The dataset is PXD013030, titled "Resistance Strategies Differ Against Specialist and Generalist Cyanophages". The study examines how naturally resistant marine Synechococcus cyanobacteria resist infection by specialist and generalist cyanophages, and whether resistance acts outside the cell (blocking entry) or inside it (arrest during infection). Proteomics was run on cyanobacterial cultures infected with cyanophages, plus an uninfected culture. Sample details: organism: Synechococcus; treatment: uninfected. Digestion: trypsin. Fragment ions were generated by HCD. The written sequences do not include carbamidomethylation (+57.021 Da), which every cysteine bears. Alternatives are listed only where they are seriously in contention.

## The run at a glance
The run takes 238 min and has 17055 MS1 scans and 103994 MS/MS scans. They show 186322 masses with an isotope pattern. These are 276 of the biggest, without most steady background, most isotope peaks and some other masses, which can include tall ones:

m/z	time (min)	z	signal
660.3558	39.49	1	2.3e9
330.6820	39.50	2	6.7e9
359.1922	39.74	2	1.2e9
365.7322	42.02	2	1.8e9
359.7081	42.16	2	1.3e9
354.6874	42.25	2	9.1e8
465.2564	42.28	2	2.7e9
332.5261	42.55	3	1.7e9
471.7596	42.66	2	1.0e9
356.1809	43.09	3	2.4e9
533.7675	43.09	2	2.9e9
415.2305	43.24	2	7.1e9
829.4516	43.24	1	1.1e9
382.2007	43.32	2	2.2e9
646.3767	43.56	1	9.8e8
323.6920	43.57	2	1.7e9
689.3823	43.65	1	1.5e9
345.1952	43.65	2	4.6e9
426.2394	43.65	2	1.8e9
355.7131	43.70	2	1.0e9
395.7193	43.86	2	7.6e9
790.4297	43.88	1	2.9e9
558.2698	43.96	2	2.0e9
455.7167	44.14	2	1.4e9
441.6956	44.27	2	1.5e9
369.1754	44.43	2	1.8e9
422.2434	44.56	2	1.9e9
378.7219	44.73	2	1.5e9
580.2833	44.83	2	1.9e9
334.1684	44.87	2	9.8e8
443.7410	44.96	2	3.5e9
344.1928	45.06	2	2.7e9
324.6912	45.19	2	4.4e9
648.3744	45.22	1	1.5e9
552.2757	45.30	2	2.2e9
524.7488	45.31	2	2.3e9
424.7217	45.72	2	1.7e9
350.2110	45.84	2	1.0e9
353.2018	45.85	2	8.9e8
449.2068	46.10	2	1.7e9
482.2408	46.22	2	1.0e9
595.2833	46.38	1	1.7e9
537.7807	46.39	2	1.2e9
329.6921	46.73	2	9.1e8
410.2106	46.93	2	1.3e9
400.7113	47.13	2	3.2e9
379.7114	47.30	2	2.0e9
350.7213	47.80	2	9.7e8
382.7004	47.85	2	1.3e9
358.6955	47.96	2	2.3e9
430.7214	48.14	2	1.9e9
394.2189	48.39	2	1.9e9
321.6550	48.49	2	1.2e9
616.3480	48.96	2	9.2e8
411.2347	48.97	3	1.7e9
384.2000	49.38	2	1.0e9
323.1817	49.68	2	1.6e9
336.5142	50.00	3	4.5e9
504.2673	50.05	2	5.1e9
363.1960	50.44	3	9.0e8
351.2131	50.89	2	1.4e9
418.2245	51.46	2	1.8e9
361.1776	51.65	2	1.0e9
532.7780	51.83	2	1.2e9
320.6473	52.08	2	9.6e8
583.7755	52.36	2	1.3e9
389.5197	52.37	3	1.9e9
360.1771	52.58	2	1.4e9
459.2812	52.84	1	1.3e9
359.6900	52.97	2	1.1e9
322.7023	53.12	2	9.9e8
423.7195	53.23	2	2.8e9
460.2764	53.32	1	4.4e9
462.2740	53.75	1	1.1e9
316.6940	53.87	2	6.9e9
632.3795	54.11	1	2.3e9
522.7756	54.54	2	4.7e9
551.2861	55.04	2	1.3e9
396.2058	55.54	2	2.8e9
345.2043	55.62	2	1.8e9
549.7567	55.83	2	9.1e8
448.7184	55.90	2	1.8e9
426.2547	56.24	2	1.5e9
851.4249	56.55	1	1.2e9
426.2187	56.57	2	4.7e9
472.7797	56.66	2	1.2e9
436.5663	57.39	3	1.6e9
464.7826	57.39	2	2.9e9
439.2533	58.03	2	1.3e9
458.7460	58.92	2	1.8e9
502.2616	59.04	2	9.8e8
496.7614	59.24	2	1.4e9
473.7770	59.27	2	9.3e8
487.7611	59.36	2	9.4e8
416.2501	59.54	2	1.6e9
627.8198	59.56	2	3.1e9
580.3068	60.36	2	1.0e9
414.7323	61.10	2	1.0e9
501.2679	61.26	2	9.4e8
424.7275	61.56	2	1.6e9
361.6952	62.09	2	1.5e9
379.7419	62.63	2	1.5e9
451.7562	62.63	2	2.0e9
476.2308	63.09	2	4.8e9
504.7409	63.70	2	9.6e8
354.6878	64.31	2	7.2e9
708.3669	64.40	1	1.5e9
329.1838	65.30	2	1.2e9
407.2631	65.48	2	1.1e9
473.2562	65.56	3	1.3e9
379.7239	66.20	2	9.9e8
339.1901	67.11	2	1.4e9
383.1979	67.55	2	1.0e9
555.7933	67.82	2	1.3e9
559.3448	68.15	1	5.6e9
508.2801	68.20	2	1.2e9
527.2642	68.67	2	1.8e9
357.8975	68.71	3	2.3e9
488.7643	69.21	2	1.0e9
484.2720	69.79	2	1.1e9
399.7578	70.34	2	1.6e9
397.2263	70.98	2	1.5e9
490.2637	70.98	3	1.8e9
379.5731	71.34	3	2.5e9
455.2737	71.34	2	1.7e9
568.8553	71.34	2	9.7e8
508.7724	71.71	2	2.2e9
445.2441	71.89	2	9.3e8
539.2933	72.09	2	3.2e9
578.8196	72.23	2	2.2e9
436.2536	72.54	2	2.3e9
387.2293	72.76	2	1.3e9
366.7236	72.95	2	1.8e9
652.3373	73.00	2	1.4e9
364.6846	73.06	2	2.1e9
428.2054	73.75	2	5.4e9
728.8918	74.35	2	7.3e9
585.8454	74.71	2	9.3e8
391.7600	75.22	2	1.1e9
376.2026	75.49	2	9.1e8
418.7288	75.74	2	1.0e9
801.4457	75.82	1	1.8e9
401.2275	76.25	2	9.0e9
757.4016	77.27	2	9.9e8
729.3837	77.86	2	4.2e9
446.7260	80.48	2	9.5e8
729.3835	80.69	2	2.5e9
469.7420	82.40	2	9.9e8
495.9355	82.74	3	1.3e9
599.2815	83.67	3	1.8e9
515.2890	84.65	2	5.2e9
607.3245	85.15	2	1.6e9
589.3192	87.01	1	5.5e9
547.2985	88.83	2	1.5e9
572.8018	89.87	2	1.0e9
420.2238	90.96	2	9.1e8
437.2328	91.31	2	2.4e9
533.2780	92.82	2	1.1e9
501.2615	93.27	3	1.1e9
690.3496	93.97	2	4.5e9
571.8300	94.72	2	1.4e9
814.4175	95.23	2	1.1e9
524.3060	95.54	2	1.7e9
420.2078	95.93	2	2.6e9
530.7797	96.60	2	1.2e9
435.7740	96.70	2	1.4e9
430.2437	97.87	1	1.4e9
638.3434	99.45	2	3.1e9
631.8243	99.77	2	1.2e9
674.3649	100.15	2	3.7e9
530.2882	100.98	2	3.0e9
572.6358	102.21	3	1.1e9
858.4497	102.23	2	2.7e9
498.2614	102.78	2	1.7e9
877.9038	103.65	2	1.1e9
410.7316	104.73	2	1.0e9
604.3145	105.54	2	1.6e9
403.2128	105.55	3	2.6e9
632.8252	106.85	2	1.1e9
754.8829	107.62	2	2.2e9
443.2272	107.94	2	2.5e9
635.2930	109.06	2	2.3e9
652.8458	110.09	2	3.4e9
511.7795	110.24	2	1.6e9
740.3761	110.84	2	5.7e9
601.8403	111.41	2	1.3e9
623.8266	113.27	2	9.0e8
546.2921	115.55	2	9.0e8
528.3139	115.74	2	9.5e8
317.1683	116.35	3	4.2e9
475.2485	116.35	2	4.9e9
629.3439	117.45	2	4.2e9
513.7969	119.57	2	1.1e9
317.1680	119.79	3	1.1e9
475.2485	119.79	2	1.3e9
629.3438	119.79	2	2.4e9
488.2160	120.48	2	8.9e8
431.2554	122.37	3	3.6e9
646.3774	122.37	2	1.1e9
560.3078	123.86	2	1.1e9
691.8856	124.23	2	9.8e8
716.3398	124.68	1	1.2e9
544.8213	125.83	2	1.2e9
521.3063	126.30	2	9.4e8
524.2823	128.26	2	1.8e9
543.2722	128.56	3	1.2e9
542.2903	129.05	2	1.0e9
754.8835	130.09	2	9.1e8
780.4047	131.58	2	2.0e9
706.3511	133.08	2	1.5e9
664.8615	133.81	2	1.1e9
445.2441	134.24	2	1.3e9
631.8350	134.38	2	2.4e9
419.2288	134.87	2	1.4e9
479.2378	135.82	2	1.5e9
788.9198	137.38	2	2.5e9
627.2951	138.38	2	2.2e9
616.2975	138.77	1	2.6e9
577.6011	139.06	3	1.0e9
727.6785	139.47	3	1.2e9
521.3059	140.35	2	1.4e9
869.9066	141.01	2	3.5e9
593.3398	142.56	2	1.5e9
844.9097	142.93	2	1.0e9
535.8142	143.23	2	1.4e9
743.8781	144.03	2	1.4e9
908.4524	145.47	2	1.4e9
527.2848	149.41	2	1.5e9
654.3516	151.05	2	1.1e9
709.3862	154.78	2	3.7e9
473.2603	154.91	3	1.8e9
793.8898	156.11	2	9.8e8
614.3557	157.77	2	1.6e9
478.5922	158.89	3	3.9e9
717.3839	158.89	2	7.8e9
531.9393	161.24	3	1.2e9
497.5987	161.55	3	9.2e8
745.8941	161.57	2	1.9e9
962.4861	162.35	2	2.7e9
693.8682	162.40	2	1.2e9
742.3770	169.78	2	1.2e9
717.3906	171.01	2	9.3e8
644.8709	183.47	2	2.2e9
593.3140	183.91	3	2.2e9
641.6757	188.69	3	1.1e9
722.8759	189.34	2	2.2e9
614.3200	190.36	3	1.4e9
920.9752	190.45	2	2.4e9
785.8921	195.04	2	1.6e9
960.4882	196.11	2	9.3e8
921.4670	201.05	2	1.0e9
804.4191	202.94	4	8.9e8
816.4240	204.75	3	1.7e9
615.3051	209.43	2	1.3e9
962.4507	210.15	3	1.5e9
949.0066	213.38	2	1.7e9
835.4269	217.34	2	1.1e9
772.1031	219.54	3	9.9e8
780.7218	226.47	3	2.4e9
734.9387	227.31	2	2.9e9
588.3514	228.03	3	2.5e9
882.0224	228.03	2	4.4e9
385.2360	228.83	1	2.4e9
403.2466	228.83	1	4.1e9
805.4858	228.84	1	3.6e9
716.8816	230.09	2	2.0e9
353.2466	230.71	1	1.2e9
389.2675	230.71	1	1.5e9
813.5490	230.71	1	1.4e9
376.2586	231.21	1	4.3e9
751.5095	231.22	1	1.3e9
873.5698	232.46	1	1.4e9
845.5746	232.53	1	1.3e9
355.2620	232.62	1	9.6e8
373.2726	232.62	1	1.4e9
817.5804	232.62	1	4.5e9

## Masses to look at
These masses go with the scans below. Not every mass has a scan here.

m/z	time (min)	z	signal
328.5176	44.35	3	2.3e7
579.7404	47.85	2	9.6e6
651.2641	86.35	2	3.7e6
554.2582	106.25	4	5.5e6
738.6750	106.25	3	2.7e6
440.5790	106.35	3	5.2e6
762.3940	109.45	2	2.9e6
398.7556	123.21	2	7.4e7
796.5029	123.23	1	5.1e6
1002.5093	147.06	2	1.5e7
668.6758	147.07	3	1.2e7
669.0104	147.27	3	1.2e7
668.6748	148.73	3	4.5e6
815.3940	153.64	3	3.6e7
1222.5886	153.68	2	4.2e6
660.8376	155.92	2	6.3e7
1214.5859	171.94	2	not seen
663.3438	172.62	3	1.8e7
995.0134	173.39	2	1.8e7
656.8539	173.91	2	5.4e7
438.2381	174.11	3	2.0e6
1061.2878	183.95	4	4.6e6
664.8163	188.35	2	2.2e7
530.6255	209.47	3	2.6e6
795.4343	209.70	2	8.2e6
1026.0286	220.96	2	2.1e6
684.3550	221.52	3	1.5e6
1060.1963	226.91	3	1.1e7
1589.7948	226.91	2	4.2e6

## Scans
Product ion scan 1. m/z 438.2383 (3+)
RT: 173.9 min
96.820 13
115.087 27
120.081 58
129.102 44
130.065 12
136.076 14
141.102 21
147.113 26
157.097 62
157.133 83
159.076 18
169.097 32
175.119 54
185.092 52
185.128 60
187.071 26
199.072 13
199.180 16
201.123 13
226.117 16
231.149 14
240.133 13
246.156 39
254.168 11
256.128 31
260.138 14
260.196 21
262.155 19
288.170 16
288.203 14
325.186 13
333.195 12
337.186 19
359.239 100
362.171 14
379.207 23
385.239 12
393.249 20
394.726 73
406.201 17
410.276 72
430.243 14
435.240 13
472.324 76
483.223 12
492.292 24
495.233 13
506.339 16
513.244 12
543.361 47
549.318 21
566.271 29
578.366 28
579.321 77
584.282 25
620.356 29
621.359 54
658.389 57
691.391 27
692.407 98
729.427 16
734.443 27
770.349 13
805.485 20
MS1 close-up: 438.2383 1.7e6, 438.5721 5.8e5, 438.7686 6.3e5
Fragment annotation:
mz,ion
175.119,y1
226.117,int. GPA
240.133,int. PAA
246.156,y2
260.138,a2
359.239,y3
472.324,y4
495.233,b5-H2O
513.244,b5
543.361,y5
566.271,b6-H2O
584.282,b6
658.389,y6
729.427,y7
770.349,b8
Best hit: TWGPAAADALLAR
Match confidence: confident
Likely co-fragmented peptide: KLPAPALDFVLK (3+, m/z 437.94): y1 147.113, y2 260.196, b4 410.276, b6 578.366, y5 621.359, y6 734.443, y7 805.485

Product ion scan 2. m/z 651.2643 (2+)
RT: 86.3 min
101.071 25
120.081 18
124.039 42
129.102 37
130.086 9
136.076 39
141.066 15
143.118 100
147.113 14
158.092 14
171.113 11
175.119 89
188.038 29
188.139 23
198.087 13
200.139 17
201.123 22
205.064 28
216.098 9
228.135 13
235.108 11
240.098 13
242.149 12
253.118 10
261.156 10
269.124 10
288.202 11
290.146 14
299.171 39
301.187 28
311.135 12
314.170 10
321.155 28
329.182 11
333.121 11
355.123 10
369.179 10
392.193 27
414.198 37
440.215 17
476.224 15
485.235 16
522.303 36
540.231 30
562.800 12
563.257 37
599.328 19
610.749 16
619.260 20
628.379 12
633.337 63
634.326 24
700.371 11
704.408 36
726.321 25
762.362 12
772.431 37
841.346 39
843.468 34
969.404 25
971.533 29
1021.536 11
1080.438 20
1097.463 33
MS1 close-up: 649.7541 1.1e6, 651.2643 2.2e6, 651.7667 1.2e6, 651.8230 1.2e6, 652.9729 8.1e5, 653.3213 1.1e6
Fragment annotation:
mz,ion
101.071,imm Q
136.076,imm Y
141.066,b2-CH4SO
158.092,y1-NH3
175.119,y1
205.064,b2
269.124,b3-CH4SO
290.146,y2
333.121,b3
476.224,y3
540.231,y8-H2O^2
563.257,y4
619.260,p-CH4SO^2
726.321,y5
841.346,y6
969.404,y7
1080.438,y8-NH3
1097.463,y8
Best hit: GM(+15.99)QQDYSWDR
Match confidence: confident

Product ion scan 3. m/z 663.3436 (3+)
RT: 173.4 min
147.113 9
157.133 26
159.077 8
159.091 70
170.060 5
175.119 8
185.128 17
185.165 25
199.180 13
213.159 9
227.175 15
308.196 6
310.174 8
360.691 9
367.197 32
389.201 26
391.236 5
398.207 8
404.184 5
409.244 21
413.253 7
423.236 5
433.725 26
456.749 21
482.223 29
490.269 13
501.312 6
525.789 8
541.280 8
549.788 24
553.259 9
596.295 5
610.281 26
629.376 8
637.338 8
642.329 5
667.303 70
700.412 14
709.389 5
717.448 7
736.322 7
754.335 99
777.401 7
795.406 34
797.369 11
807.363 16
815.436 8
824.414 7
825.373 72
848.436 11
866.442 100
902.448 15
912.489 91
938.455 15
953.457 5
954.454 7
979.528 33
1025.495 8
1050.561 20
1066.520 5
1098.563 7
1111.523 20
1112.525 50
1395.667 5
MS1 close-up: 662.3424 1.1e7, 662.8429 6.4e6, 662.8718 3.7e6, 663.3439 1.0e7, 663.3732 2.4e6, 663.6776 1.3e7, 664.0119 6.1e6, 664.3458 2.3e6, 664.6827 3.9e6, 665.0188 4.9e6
Fragment annotation:
mz,ion
147.113,y1
157.133,a2
159.077,int. TG
185.128,b2
308.196,int. LPP
310.174,y2
367.197,y3
404.184,y9-H2O^2
409.244,int. PPLT
482.223,y4
553.259,y5
610.281,y6
637.338,int. PPLTPM
667.303,y7
736.322,y8-H2O
754.335,y8
807.363,y9-H2O
825.373,y9
902.448,y19^2
938.455,y10
979.528,b10
1050.561,b11
1066.520,y12
Best hit: ALPPLTPMTGALASGGAN(+0.98)GYK
Match confidence: confident

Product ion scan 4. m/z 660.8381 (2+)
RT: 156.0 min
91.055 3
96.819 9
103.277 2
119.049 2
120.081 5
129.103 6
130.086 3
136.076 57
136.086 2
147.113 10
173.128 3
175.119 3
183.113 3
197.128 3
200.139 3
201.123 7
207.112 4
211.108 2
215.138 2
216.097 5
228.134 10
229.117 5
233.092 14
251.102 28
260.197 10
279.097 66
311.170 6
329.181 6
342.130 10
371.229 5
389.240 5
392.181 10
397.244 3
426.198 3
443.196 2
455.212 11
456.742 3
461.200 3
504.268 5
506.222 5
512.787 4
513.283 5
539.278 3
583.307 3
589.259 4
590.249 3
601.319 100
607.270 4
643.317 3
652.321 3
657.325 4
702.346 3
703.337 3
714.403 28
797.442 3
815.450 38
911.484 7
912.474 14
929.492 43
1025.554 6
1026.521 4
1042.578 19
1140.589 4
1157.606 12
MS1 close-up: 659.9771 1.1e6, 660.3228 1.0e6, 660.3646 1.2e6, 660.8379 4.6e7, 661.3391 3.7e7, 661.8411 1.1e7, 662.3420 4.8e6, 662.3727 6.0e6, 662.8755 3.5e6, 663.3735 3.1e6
Fragment annotation:
mz,ion
129.103,y1-H2O
130.086,y1-NH3
136.076,imm Y
147.113,y1
197.128,int. TL-H2O
200.139,int. LN-CO
201.123,int. DL-CO
215.138,int. TL
216.097,int. NT
228.134,int. LN
229.117,int. DL
251.102,a2
260.197,y2
279.097,b2
311.170,int. LNT-H2O
329.181,int. LNT
342.130,int. PDE
371.229,y3-H2O
389.240,y3
392.181,b3
455.212,int. LPDE
456.742,y8-NH3^2
504.268,y4
506.222,b4
512.787,y9-H2O^2
513.283,y9-NH3^2
583.307,y5-H2O
589.259,b5-H2O
590.249,b5-NH3
601.319,y5
607.270,b5
652.321,p-NH3^2
702.346,b6-H2O
714.403,y6
797.442,y7-H2O
815.450,y7
911.484,y8-H2O
912.474,y8-NH3
929.492,y8
1025.554,y9-NH3
1042.578,y9
1157.606,y10
Best hit: YDLNTLPDELK
Match confidence: confident

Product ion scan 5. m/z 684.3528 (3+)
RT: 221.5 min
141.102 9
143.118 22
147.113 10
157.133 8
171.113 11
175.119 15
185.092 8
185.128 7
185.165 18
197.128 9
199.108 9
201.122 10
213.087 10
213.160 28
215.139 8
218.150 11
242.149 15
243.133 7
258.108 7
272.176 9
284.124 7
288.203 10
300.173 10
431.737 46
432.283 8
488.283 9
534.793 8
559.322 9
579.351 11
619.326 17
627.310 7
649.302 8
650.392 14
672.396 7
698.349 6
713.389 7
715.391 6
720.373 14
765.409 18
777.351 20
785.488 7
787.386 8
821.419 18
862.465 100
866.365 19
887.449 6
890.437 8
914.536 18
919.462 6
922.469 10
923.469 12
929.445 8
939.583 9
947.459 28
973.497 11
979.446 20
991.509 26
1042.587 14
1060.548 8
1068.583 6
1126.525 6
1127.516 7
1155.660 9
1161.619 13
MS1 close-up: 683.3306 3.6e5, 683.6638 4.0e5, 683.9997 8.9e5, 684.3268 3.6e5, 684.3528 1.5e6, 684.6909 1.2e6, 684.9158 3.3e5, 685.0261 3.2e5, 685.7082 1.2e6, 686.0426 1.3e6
Fragment annotation:
mz,ion
143.118,int. LG-CO
147.113,y1
157.133,int. LA-CO
171.113,int. LG
185.092,int. PD-CO
185.128,int. LA
197.128,int. TL-H2O
201.122,y2-NH3
213.087,int. PD
215.139,int. TL
218.150,y2
242.149,int. QL
243.133,int. IE
258.108,int. EQ
272.176,a2
284.124,int. PDA
300.173,b2
431.737,y8^2
432.283,y4
579.351,y5
649.302,b5
650.392,y6
765.409,y7
777.351,b6
862.465,y8
890.437,b7
919.462,a8
929.445,b8-H2O
947.459,b8
973.497,y9-H2O
991.509,y9
1060.548,b9
1161.619,y11
Best hit: LWGYEQLGIEPDAFTLAK
Match confidence: confident
Likely co-fragmented peptide: DDLADHGAALFTTTMEAIR (3+, m/z 683.33): y1 175.119, y2 288.203, y4 488.283, y5 619.326, y6 720.373, y7 821.419, b9 866.365, y8 922.469, b10 979.446, b11 1126.525

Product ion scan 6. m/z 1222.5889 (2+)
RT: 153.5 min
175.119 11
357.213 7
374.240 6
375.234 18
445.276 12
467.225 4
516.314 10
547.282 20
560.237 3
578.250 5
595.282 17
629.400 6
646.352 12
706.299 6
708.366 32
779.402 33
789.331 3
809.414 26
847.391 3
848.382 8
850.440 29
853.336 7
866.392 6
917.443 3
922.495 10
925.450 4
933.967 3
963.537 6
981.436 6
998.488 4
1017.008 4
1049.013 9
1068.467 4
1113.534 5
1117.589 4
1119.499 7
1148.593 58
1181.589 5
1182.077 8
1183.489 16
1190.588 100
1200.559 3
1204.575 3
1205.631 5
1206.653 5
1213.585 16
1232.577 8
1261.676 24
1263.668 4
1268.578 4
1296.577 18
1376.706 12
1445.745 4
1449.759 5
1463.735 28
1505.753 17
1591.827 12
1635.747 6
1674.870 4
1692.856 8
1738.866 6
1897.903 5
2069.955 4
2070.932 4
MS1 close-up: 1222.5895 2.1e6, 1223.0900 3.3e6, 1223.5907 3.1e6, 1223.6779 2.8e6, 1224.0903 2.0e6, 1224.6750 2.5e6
Fragment annotation:
mz,ion
175.119,y1
375.234,y3
547.282,y5
560.237,b5-H2O
578.250,b5
646.352,y6
706.299,b6
809.414,y7
853.336,b7
922.495,y8
925.450,y16-NH3^2
933.967,y16^2
981.436,b8
998.488,y17^2
1017.008,y18-CH4SO^2
1049.013,y18^2
1068.467,b9
1113.534,y19^2
1119.499,b10-CH4SO
1148.593,y10
1183.489,b10
1190.588,p-CH4SO^2
1213.585,p-H2O^2
1232.577,b11-CH4SO
1261.676,y11
1268.578,a11
1296.577,b11
1376.706,y12
1463.735,y13
1591.827,y14
1635.747,b14
1674.870,y15-CH4SO
1738.866,y15
1897.903,b16
Best hit: AFETEQM(+15.99)KSDLPEIYVGDTVR
Match confidence: confident

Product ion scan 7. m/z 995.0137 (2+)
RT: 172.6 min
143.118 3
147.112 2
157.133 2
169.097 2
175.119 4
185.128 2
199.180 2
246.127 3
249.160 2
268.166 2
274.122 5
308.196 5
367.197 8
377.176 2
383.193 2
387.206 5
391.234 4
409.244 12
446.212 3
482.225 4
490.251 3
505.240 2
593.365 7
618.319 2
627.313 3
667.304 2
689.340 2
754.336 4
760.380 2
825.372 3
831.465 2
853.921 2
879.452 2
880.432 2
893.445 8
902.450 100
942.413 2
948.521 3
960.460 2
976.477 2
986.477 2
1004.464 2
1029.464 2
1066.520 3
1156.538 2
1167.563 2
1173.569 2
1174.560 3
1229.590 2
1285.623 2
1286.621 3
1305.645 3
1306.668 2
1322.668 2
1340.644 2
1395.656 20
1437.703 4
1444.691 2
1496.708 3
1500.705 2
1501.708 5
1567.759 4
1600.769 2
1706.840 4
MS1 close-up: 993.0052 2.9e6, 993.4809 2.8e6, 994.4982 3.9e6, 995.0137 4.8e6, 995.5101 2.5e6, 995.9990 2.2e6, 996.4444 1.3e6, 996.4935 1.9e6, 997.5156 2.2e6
Fragment annotation: no ion series assigned
Best hit: unidentified

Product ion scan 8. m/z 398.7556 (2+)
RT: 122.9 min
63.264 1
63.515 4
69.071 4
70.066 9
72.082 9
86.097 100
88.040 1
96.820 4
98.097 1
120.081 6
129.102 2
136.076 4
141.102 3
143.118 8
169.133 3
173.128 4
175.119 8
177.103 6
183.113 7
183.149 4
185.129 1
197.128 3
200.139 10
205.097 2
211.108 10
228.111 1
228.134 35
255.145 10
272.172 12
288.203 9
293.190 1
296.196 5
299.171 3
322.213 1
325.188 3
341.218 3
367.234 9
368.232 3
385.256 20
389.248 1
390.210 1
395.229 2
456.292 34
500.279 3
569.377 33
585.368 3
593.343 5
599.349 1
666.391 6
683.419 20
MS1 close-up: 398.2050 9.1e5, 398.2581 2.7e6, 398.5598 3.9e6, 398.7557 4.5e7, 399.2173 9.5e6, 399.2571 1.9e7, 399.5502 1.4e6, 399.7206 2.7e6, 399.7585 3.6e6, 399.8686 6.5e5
Fragment annotation:
mz,ion
70.066,imm P
86.097,imm L/I
175.119,y1
288.203,y2
299.171,b3
368.232,y3-NH3
385.256,y3
395.229,b4-NH3
666.391,y6-NH3
683.419,y6
Best hit: LQGLPLR
Match confidence: fairly confident

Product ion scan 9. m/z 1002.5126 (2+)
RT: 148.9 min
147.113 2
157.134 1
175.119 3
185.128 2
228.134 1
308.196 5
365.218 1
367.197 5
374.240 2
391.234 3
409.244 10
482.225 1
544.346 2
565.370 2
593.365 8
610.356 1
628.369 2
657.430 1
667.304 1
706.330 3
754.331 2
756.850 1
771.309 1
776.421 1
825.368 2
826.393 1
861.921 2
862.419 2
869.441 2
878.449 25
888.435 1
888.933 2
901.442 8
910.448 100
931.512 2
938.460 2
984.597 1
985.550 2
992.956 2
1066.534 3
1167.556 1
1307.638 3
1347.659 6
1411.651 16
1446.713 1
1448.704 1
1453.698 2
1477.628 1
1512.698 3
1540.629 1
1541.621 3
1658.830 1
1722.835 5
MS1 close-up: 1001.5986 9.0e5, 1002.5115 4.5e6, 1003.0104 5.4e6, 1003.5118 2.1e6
Against scan 3, the neutral mass is about 16.00 Da heavier. Recurring here: scan 3's b2, y1, y3, y4, y7, y8, y9 and y10. Shifted by that mass, divided by the ion's charge: that scan's y19^2 to 910.448.
Fragment annotation:
mz,ion
147.113,y1
157.134,a2
185.128,b2
308.196,int. LPP
367.197,y3
409.244,int. PPLT
482.225,y4
565.370,a6
593.365,b6
667.304,y7
706.330,y15^2
754.331,y8
756.850,y16^2
825.368,y9
861.921,y18^2
862.419,y18^2 iso1
878.449,y19-CH4SO^2
901.442,y19-H2O^2
910.448,y19^2
938.460,y10
1167.556,y13
1347.659,y15-CH4SO
1411.651,y15
1448.704,y16-CH4SO
1512.698,y16
1658.830,y18-CH4SO
1722.835,y18
Best hit: ALPPLTPM(+15.99)TGALASGGAN(+0.98)GYK
Match confidence: fairly confident

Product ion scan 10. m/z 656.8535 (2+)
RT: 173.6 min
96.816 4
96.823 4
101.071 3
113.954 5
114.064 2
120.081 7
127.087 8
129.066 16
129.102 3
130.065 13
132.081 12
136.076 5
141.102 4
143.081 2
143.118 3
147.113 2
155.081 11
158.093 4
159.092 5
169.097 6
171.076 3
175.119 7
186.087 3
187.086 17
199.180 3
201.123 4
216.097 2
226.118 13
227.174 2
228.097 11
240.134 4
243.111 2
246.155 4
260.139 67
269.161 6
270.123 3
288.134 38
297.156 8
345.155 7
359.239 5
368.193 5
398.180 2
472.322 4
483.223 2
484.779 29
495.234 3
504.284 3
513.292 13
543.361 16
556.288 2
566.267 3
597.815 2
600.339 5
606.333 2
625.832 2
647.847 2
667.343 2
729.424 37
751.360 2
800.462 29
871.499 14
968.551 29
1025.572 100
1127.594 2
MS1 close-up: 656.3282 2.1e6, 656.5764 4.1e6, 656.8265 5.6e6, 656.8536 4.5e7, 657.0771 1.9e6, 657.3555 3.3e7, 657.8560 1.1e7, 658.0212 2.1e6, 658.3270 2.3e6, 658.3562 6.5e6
The same neutral mass as scan 1, at another charge and at about the same time. Shared peaks include scan 1's y1, y2, y3, y4, y5 and y7.
Fragment annotation:
mz,ion
127.087,int. GP-CO
141.102,int. PA-CO
143.081,int. AA
155.081,int. GP
158.093,y1-NH3
159.092,imm W
169.097,int. PA
175.119,y1
199.180,int. LL-CO
226.118,int. GPA
227.174,int. LL
240.134,int. PAA
246.155,y2
260.139,a2
270.123,b2-H2O
288.134,b2
297.156,int. GPAA
345.155,b3
359.239,y3
472.322,y4
484.779,y10^2
495.234,b5-H2O
504.284,y11-H2O^2
513.292,y11^2
543.361,y5
566.267,b6-H2O
597.815,y12-NH3^2
606.333,y12^2
647.847,p-H2O^2
729.424,y7
800.462,y8
871.499,y9
968.551,y10
1025.572,y11
Best hit: TWGPAAADALLAR
Match confidence: confident

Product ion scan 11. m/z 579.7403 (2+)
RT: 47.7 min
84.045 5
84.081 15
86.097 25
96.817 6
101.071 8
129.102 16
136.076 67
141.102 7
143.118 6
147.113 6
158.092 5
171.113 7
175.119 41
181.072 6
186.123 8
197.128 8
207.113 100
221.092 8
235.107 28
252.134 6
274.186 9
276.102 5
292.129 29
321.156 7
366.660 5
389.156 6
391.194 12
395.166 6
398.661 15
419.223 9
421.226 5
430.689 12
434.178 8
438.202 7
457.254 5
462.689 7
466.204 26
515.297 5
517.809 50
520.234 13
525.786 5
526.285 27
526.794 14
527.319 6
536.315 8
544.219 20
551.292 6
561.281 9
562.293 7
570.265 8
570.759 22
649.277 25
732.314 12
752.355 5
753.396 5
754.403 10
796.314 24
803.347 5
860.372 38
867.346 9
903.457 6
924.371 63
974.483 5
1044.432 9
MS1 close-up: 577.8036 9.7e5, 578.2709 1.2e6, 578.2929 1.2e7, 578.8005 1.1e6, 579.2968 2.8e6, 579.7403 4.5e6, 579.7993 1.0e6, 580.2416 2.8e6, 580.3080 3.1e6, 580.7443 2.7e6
Fragment annotation:
mz,ion
84.045,imm E-H2O
136.076,imm Y
158.092,y1-NH3
175.119,y1
207.113,a2
221.092,int. YG
235.107,b2
276.102,int. GAM(+15.99)
292.129,b3
366.660,y6-CH4SO^2
391.194,y3
398.661,y6^2
430.689,y8-CH4SO^2
434.178,y7^2
462.689,y8^2
520.234,y4
544.219,y9^2
649.277,y5
732.314,y6-CH4SO
796.314,y6
803.347,y7-CH4SO
860.372,y8-CH4SO
867.346,y7
924.371,y8
Best hit: AYGAM(+15.99)EESER
Match confidence: confident

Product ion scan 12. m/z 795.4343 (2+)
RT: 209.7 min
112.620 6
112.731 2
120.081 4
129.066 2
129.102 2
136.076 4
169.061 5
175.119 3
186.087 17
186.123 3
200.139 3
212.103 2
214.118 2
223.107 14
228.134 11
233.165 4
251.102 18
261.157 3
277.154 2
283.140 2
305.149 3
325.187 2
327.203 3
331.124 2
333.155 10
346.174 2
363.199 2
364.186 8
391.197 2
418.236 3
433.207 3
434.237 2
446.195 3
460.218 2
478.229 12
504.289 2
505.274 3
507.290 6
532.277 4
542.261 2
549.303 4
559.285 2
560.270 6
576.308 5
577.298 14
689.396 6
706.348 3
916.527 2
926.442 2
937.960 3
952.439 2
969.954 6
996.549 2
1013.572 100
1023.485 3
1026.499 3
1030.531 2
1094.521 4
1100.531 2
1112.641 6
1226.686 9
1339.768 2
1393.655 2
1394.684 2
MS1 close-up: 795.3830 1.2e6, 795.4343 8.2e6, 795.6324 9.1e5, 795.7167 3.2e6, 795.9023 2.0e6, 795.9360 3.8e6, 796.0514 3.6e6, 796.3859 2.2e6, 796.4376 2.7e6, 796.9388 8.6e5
Fragment annotation:
mz,ion
136.076,imm Y
175.119,y1
186.123,int. NV-CO
200.139,int. LN-CO
212.103,int. PN
214.118,int. NV
223.107,a2
228.134,int. LN
251.102,b2
277.154,int. YL
325.187,int. PNI
327.203,int. LNV
346.174,b3-H2O
363.199,y3
364.186,b3
391.197,int. YLN
434.237,y4
460.218,b4-H2O
478.229,b4
505.274,y5
507.290,y10^2
549.303,a5
559.285,b5-H2O
560.270,b5-NH3
576.308,y6
577.298,b5
689.396,y7
916.527,y9
996.549,b9-H2O
1013.572,y10
1112.641,y11
1226.686,y12
1339.768,y13
Best hit: SYLNVPNILAAATSR
Match confidence: confident

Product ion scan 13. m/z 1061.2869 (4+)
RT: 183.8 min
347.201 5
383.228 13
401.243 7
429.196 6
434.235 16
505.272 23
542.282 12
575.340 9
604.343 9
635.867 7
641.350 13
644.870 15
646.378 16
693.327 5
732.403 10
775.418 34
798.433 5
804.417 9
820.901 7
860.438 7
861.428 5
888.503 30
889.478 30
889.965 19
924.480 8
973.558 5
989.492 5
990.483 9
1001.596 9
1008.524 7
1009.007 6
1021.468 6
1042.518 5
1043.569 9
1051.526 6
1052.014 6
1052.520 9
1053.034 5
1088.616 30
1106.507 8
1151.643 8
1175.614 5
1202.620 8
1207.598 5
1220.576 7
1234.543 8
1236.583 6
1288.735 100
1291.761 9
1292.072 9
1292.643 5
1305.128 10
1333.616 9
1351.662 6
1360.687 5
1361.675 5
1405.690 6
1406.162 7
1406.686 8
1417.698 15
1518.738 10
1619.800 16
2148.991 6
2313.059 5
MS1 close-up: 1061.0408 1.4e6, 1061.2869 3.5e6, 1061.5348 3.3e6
Fragment annotation: no ion series assigned
Best hit: unidentified

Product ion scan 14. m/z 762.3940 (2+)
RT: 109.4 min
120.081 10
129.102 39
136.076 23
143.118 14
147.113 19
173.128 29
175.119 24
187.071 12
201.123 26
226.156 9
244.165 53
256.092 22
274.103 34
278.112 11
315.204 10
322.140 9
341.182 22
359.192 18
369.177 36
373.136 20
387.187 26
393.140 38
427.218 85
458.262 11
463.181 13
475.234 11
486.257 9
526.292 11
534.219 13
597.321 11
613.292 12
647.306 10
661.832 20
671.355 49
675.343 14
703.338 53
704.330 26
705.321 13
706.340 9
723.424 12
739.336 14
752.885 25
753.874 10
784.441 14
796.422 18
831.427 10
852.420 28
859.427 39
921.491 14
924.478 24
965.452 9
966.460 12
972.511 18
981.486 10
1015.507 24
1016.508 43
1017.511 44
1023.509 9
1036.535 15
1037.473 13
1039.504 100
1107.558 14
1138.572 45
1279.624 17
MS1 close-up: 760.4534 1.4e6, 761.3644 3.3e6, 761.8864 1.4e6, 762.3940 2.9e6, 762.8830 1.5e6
Fragment annotation:
mz,ion
129.102,y1-H2O
147.113,y1
173.128,a2
201.123,b2
226.156,y2-H2O
244.165,y2
315.204,y3
475.234,y4
661.832,y13^2
671.355,y6
739.336,b8
752.885,p-H2O^2
784.441,y7
852.420,b9
921.491,y8
1036.535,y9
1107.558,y10
1279.624,b13
Best hit: SLGSAADHLPVCAPK selected as M+1
Match confidence: fairly confident

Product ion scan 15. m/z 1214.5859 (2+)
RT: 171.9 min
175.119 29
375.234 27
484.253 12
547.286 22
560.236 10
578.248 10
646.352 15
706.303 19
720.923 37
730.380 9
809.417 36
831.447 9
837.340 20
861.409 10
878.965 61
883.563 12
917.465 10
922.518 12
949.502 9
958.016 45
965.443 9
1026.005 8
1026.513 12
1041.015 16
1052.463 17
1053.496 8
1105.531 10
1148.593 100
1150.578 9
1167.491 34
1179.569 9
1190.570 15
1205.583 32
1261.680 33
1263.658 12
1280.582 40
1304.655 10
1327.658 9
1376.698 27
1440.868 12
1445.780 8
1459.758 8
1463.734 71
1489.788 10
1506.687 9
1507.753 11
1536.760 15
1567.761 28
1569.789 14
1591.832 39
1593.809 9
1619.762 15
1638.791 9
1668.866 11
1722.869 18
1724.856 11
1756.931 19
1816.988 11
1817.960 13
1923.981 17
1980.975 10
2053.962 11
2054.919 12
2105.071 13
Against scan 6, the neutral mass is about 16.01 Da lighter. Recurring here: that scan's y5, y6, y7, y10, y11, y12, y13 and y14. Shifted by that mass: that scan's b7 to 837.340, b8 to 965.443, b9 to 1052.463, b10 to 1167.491, b11 to 1280.582.
Fragment annotation:
mz,ion
175.119,y1
375.234,y3
547.286,y5
560.236,b5-H2O
578.248,b5
646.352,y6
706.303,b6
809.417,y7
837.340,b7
917.465,y16-NH3^2
965.443,b8
1041.015,y18^2
1052.463,b9
1105.531,y19^2
1148.593,y10
1167.491,b10
1205.583,p-H2O^2
1261.680,y11
1280.582,b11
1376.698,y12
1463.734,y13
1506.687,b13
1591.832,y14
1619.762,b14
1722.869,y15
2053.962,b18
Best hit: AFETEQMKSDLPEIYVGDTVR
Match confidence: confident

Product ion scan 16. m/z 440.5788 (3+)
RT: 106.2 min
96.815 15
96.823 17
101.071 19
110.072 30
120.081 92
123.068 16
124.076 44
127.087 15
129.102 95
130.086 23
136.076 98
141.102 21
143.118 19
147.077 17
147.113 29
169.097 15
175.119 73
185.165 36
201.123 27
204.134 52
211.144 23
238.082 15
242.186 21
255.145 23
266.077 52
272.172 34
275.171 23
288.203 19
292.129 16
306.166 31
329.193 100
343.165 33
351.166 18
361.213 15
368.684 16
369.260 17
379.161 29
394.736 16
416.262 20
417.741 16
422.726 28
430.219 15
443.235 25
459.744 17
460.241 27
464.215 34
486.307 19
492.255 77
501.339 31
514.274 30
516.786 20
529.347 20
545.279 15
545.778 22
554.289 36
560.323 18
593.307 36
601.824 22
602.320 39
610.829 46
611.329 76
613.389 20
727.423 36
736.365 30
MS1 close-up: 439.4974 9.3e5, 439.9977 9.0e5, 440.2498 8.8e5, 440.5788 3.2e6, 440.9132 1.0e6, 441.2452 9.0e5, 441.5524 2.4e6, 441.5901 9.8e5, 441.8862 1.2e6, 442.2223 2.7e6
Fragment annotation:
mz,ion
120.081,imm F
136.076,imm Y
175.119,y1
185.165,a2
255.145,y2-NH3
272.172,y2
329.193,y3
369.260,b3
379.161,int. NTY
492.255,y4
545.279,y9-H2O^2
545.778,y9-NH3^2
554.289,y9^2
593.307,y5
601.824,y10-H2O^2
602.320,y10-NH3^2
610.829,y10^2
727.423,b6
Best hit: VLRPFNTYGPR
Match confidence: confident

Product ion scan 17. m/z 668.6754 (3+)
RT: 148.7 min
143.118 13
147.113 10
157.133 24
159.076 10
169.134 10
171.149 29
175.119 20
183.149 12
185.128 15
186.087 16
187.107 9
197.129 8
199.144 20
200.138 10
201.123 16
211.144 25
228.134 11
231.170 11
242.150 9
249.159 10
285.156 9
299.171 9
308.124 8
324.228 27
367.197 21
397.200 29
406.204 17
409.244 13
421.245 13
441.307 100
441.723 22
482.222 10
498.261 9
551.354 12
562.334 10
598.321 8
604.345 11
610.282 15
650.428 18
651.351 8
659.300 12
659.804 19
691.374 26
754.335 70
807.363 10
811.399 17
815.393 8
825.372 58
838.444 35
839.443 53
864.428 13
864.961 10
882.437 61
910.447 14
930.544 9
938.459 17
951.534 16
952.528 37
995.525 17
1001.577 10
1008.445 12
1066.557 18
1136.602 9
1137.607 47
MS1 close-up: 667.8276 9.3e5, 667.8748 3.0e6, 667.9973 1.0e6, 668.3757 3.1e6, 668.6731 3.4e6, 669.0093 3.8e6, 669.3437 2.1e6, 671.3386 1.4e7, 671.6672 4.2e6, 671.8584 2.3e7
Same neutral mass as scan 9, at another charge and at about the same time. The peaks in common include scan 9's b2, y1, y3, y4, y8, y9, y10 and y19^2.
Fragment annotation:
mz,ion
147.113,y1
157.133,a2
185.128,b2
186.087,int. GGA
242.150,int. GAL
367.197,y3
409.244,int. PPLT
482.222,y4
610.282,y6
754.335,y8
807.363,y9-H2O
825.372,y9
910.447,y19^2
938.459,y10
995.525,b10
1066.557,b11
Best hit: ALPPLTPM(+15.99)TGALASGGAN(+0.98)GYK
Match confidence: fairly confident

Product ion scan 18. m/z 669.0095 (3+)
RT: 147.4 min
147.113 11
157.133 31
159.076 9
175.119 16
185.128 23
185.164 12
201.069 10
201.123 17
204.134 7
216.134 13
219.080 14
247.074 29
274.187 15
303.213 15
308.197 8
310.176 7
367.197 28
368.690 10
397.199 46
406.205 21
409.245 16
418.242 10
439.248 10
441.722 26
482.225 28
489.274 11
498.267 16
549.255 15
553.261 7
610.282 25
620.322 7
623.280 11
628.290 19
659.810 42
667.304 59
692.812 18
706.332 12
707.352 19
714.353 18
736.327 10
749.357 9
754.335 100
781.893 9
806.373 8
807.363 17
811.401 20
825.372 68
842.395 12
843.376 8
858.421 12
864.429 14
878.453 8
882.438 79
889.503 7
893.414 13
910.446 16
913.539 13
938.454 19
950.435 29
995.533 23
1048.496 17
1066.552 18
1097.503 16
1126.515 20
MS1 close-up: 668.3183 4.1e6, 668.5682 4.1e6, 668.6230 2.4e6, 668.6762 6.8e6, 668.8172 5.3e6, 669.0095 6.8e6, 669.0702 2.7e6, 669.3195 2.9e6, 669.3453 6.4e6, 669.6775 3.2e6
Fragment annotation:
mz,ion
147.113,y1
157.133,a2
159.076,int. TG
185.128,b2
308.197,int. LPP
310.176,y2
367.197,y3
409.245,int. PPLT
482.225,y4
553.261,y5
610.282,y6
667.304,y7
706.332,y15^2
736.327,y8-H2O
754.335,y8
807.363,y9-H2O
825.372,y9
878.453,y19-CH4SO^2
910.446,y19^2
938.454,y10
1048.496,y12-H2O
1066.552,b11
Best hit: ALPPLTPM(+15.99)TGALASGGAN(+0.98)GYK selected as M+1
Match confidence: tentative

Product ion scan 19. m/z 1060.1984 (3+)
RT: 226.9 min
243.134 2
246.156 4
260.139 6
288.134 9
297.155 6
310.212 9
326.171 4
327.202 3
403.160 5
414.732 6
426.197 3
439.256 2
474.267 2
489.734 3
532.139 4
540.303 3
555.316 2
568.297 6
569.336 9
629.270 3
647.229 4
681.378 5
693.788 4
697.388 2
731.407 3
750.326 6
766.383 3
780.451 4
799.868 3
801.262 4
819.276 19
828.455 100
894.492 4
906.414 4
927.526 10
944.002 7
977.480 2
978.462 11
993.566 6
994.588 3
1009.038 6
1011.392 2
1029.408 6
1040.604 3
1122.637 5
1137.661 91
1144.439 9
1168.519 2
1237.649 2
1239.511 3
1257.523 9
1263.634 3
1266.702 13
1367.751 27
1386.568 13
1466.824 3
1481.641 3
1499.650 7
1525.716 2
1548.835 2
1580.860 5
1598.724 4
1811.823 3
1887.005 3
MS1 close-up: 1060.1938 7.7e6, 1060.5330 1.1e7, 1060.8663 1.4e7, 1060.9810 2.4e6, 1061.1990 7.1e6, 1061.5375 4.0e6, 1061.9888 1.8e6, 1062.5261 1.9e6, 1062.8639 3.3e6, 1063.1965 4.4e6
Fragment annotation:
mz,ion
243.134,int. IE
246.156,y2
260.139,a2
288.134,b2
310.212,int. PLV
326.171,int. DPL
327.202,int. IVN
403.160,b3
414.732,y8^2
439.256,int. PLDI
474.267,y4
568.297,int. PLDIE
569.336,y11^2
647.229,b5
681.378,int. PLDIEI
731.407,y7
801.262,b7-H2O
819.276,b7
828.455,y8
927.526,y9
1029.408,b9
1040.604,y10
1137.661,y11
1144.439,b10
1239.511,b11-H2O
1257.523,b11
1266.702,y12
1367.751,y13
1386.568,b12
1466.824,y14
1481.641,b13-H2O
1499.650,b13
1580.860,y15
1598.724,b14
1811.823,b16
Best hit: TWDEDGDPLDIEIVNVTEPLVPGSIVEAR
Match confidence: confident

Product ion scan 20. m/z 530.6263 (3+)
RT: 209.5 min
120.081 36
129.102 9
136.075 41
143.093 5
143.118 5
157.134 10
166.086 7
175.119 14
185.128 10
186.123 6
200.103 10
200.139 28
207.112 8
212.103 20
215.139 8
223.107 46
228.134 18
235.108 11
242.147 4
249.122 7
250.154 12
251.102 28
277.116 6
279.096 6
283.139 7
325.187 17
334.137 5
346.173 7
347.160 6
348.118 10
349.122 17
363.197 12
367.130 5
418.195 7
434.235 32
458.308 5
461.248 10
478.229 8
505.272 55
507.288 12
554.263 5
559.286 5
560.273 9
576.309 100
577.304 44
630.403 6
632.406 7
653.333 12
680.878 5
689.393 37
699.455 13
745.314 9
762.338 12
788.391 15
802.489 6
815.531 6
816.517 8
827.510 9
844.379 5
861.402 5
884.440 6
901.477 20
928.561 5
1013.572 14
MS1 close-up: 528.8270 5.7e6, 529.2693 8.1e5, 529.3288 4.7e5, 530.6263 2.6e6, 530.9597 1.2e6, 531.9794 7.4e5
The same neutral mass as scan 12, at another charge and at about the same time. Recurring here: scan 12's y1, y3, y4, y5, y6, y7, y10 and y10^2.
Fragment annotation:
mz,ion
136.075,imm Y
157.134,int. LA-CO
175.119,y1
185.128,int. LA
200.139,int. LN-CO
212.103,int. PN
223.107,a2
228.134,int. LN
251.102,b2
325.187,int. PNI
346.173,b3-H2O
363.197,y3
434.235,y4
478.229,b4
505.272,y5
507.288,y10^2
559.286,b5-H2O
560.273,b5-NH3
576.309,y6
689.393,y7
788.391,b7
901.477,b8
1013.572,y10
Best hit: SYLNVPNILAAATSR
Match confidence: confident

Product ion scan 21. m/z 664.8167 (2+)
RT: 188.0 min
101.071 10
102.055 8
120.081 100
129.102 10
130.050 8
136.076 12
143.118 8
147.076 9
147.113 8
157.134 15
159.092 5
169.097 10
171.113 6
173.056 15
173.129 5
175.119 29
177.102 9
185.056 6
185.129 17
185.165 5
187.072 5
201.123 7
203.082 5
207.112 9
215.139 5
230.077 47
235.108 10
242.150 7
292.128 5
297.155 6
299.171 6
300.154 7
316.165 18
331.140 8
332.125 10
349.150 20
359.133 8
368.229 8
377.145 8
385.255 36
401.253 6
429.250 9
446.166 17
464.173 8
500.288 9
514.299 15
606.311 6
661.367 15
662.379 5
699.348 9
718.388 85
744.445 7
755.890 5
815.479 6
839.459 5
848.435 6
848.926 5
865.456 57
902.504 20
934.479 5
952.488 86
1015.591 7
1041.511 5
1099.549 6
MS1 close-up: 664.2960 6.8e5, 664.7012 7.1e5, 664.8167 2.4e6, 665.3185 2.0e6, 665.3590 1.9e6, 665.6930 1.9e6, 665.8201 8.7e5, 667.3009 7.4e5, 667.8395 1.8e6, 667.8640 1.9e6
Fragment annotation:
mz,ion
102.055,imm E
120.081,imm F
173.056,b2
175.119,y1
207.112,int. FS-CO
230.077,b3
235.108,int. FS
292.128,int. GFS
349.150,a4
359.133,b4-H2O
368.229,y3-NH3
377.145,b4
385.255,y3
446.166,b5-H2O
464.173,b5
514.299,y4
661.367,y5
718.388,y6
848.435,y7-NH3
865.456,y7
934.479,y8-H2O
952.488,y8
1099.549,y9
Best hit: DGGFSFGFEPIR
Match confidence: confident

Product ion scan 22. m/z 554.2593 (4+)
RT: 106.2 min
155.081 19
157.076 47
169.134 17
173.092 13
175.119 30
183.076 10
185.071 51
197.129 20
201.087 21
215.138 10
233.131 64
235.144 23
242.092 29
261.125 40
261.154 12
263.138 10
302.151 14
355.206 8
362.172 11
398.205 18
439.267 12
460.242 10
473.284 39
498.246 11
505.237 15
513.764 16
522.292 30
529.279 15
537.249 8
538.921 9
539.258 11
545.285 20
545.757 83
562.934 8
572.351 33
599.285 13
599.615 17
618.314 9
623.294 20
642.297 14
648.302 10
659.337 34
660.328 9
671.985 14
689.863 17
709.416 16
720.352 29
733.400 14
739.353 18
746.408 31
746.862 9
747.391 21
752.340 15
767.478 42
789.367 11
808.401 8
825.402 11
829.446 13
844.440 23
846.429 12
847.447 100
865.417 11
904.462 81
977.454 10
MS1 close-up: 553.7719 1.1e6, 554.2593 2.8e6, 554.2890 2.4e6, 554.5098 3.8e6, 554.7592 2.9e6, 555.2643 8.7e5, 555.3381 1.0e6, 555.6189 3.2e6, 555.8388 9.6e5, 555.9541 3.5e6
Fragment annotation:
mz,ion
173.092,a2
175.119,y1
183.076,b2-H2O
201.087,b2
355.206,y7^2
473.284,y5
529.279,y10^2
538.921,y14^3
539.258,y14^3 iso1
572.351,y6
648.302,y17^3
659.337,y12^2
671.985,y18^3
709.416,y7
739.353,y13^2
Best hit: EAAEQAHCPYSNFHVGAAVR
Match confidence: confident

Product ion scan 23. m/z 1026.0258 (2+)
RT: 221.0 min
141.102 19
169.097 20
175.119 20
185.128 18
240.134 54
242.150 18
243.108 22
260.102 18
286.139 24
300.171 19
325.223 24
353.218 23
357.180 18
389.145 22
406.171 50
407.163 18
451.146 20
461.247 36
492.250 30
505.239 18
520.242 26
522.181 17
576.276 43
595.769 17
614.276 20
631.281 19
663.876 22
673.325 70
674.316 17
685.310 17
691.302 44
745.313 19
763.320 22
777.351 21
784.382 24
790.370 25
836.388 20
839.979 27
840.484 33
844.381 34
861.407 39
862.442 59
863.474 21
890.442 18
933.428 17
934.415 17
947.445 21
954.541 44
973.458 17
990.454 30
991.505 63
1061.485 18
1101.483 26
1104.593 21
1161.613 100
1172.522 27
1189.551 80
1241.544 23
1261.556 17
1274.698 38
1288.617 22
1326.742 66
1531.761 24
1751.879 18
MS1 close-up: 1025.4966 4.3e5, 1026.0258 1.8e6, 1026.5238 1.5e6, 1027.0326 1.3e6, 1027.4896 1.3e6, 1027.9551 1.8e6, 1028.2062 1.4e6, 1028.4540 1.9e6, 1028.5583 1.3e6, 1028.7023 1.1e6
Same neutral mass as scan 5, in a different charge state and at about the same time. Shared peaks include that scan's b2, b6, b7, y9 and y11.
Fragment annotation:
mz,ion
300.171,b2
631.281,b5-H2O
777.351,b6
862.442,a7
890.442,b7
991.505,y9
1104.593,y10
1161.613,y11
1274.698,y12
1751.879,y16
Best hit: LWGYEQLGIEPDAFTLAK
Match confidence: fairly confident

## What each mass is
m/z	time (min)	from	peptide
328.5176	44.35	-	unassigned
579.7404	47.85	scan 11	AYGAM(+15.99)EESER
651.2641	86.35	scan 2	GM(+15.99)QQDYSWDR
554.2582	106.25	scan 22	EAAEQAHCPYSNFHVGAAVR
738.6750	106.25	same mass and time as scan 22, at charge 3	EAAEQAHCPYSNFHVGAAVR
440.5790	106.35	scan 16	VLRPFNTYGPR
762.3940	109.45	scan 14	SLGSAADHLPVCAPK selected as M+1
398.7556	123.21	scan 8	LQGLPLR
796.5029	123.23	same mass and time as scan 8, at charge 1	LQGLPLR
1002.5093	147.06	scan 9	ALPPLTPM(+15.99)TGALASGGAN(+0.98)GYK
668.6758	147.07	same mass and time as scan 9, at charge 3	ALPPLTPM(+15.99)TGALASGGAN(+0.98)GYK
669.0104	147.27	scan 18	ALPPLTPM(+15.99)TGALASGGAN(+0.98)GYK selected as M+1 (uncertain)
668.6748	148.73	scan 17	ALPPLTPM(+15.99)TGALASGGAN(+0.98)GYK
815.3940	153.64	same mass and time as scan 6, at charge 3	AFETEQM(+15.99)KSDLPEIYVGDTVR
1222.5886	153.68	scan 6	AFETEQM(+15.99)KSDLPEIYVGDTVR
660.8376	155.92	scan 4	YDLNTLPDELK
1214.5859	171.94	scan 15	AFETEQMKSDLPEIYVGDTVR
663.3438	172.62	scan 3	ALPPLTPMTGALASGGAN(+0.98)GYK
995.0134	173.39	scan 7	unassigned
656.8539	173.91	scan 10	TWGPAAADALLAR
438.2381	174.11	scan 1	TWGPAAADALLAR
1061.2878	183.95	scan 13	unassigned
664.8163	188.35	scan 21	DGGFSFGFEPIR
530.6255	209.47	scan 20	SYLNVPNILAAATSR
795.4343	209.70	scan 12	SYLNVPNILAAATSR
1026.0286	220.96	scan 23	LWGYEQLGIEPDAFTLAK
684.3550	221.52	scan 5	LWGYEQLGIEPDAFTLAK
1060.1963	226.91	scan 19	TWDEDGDPLDIEIVNVTEPLVPGSIVEAR
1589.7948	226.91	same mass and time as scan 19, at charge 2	TWDEDGDPLDIEIVNVTEPLVPGSIVEAR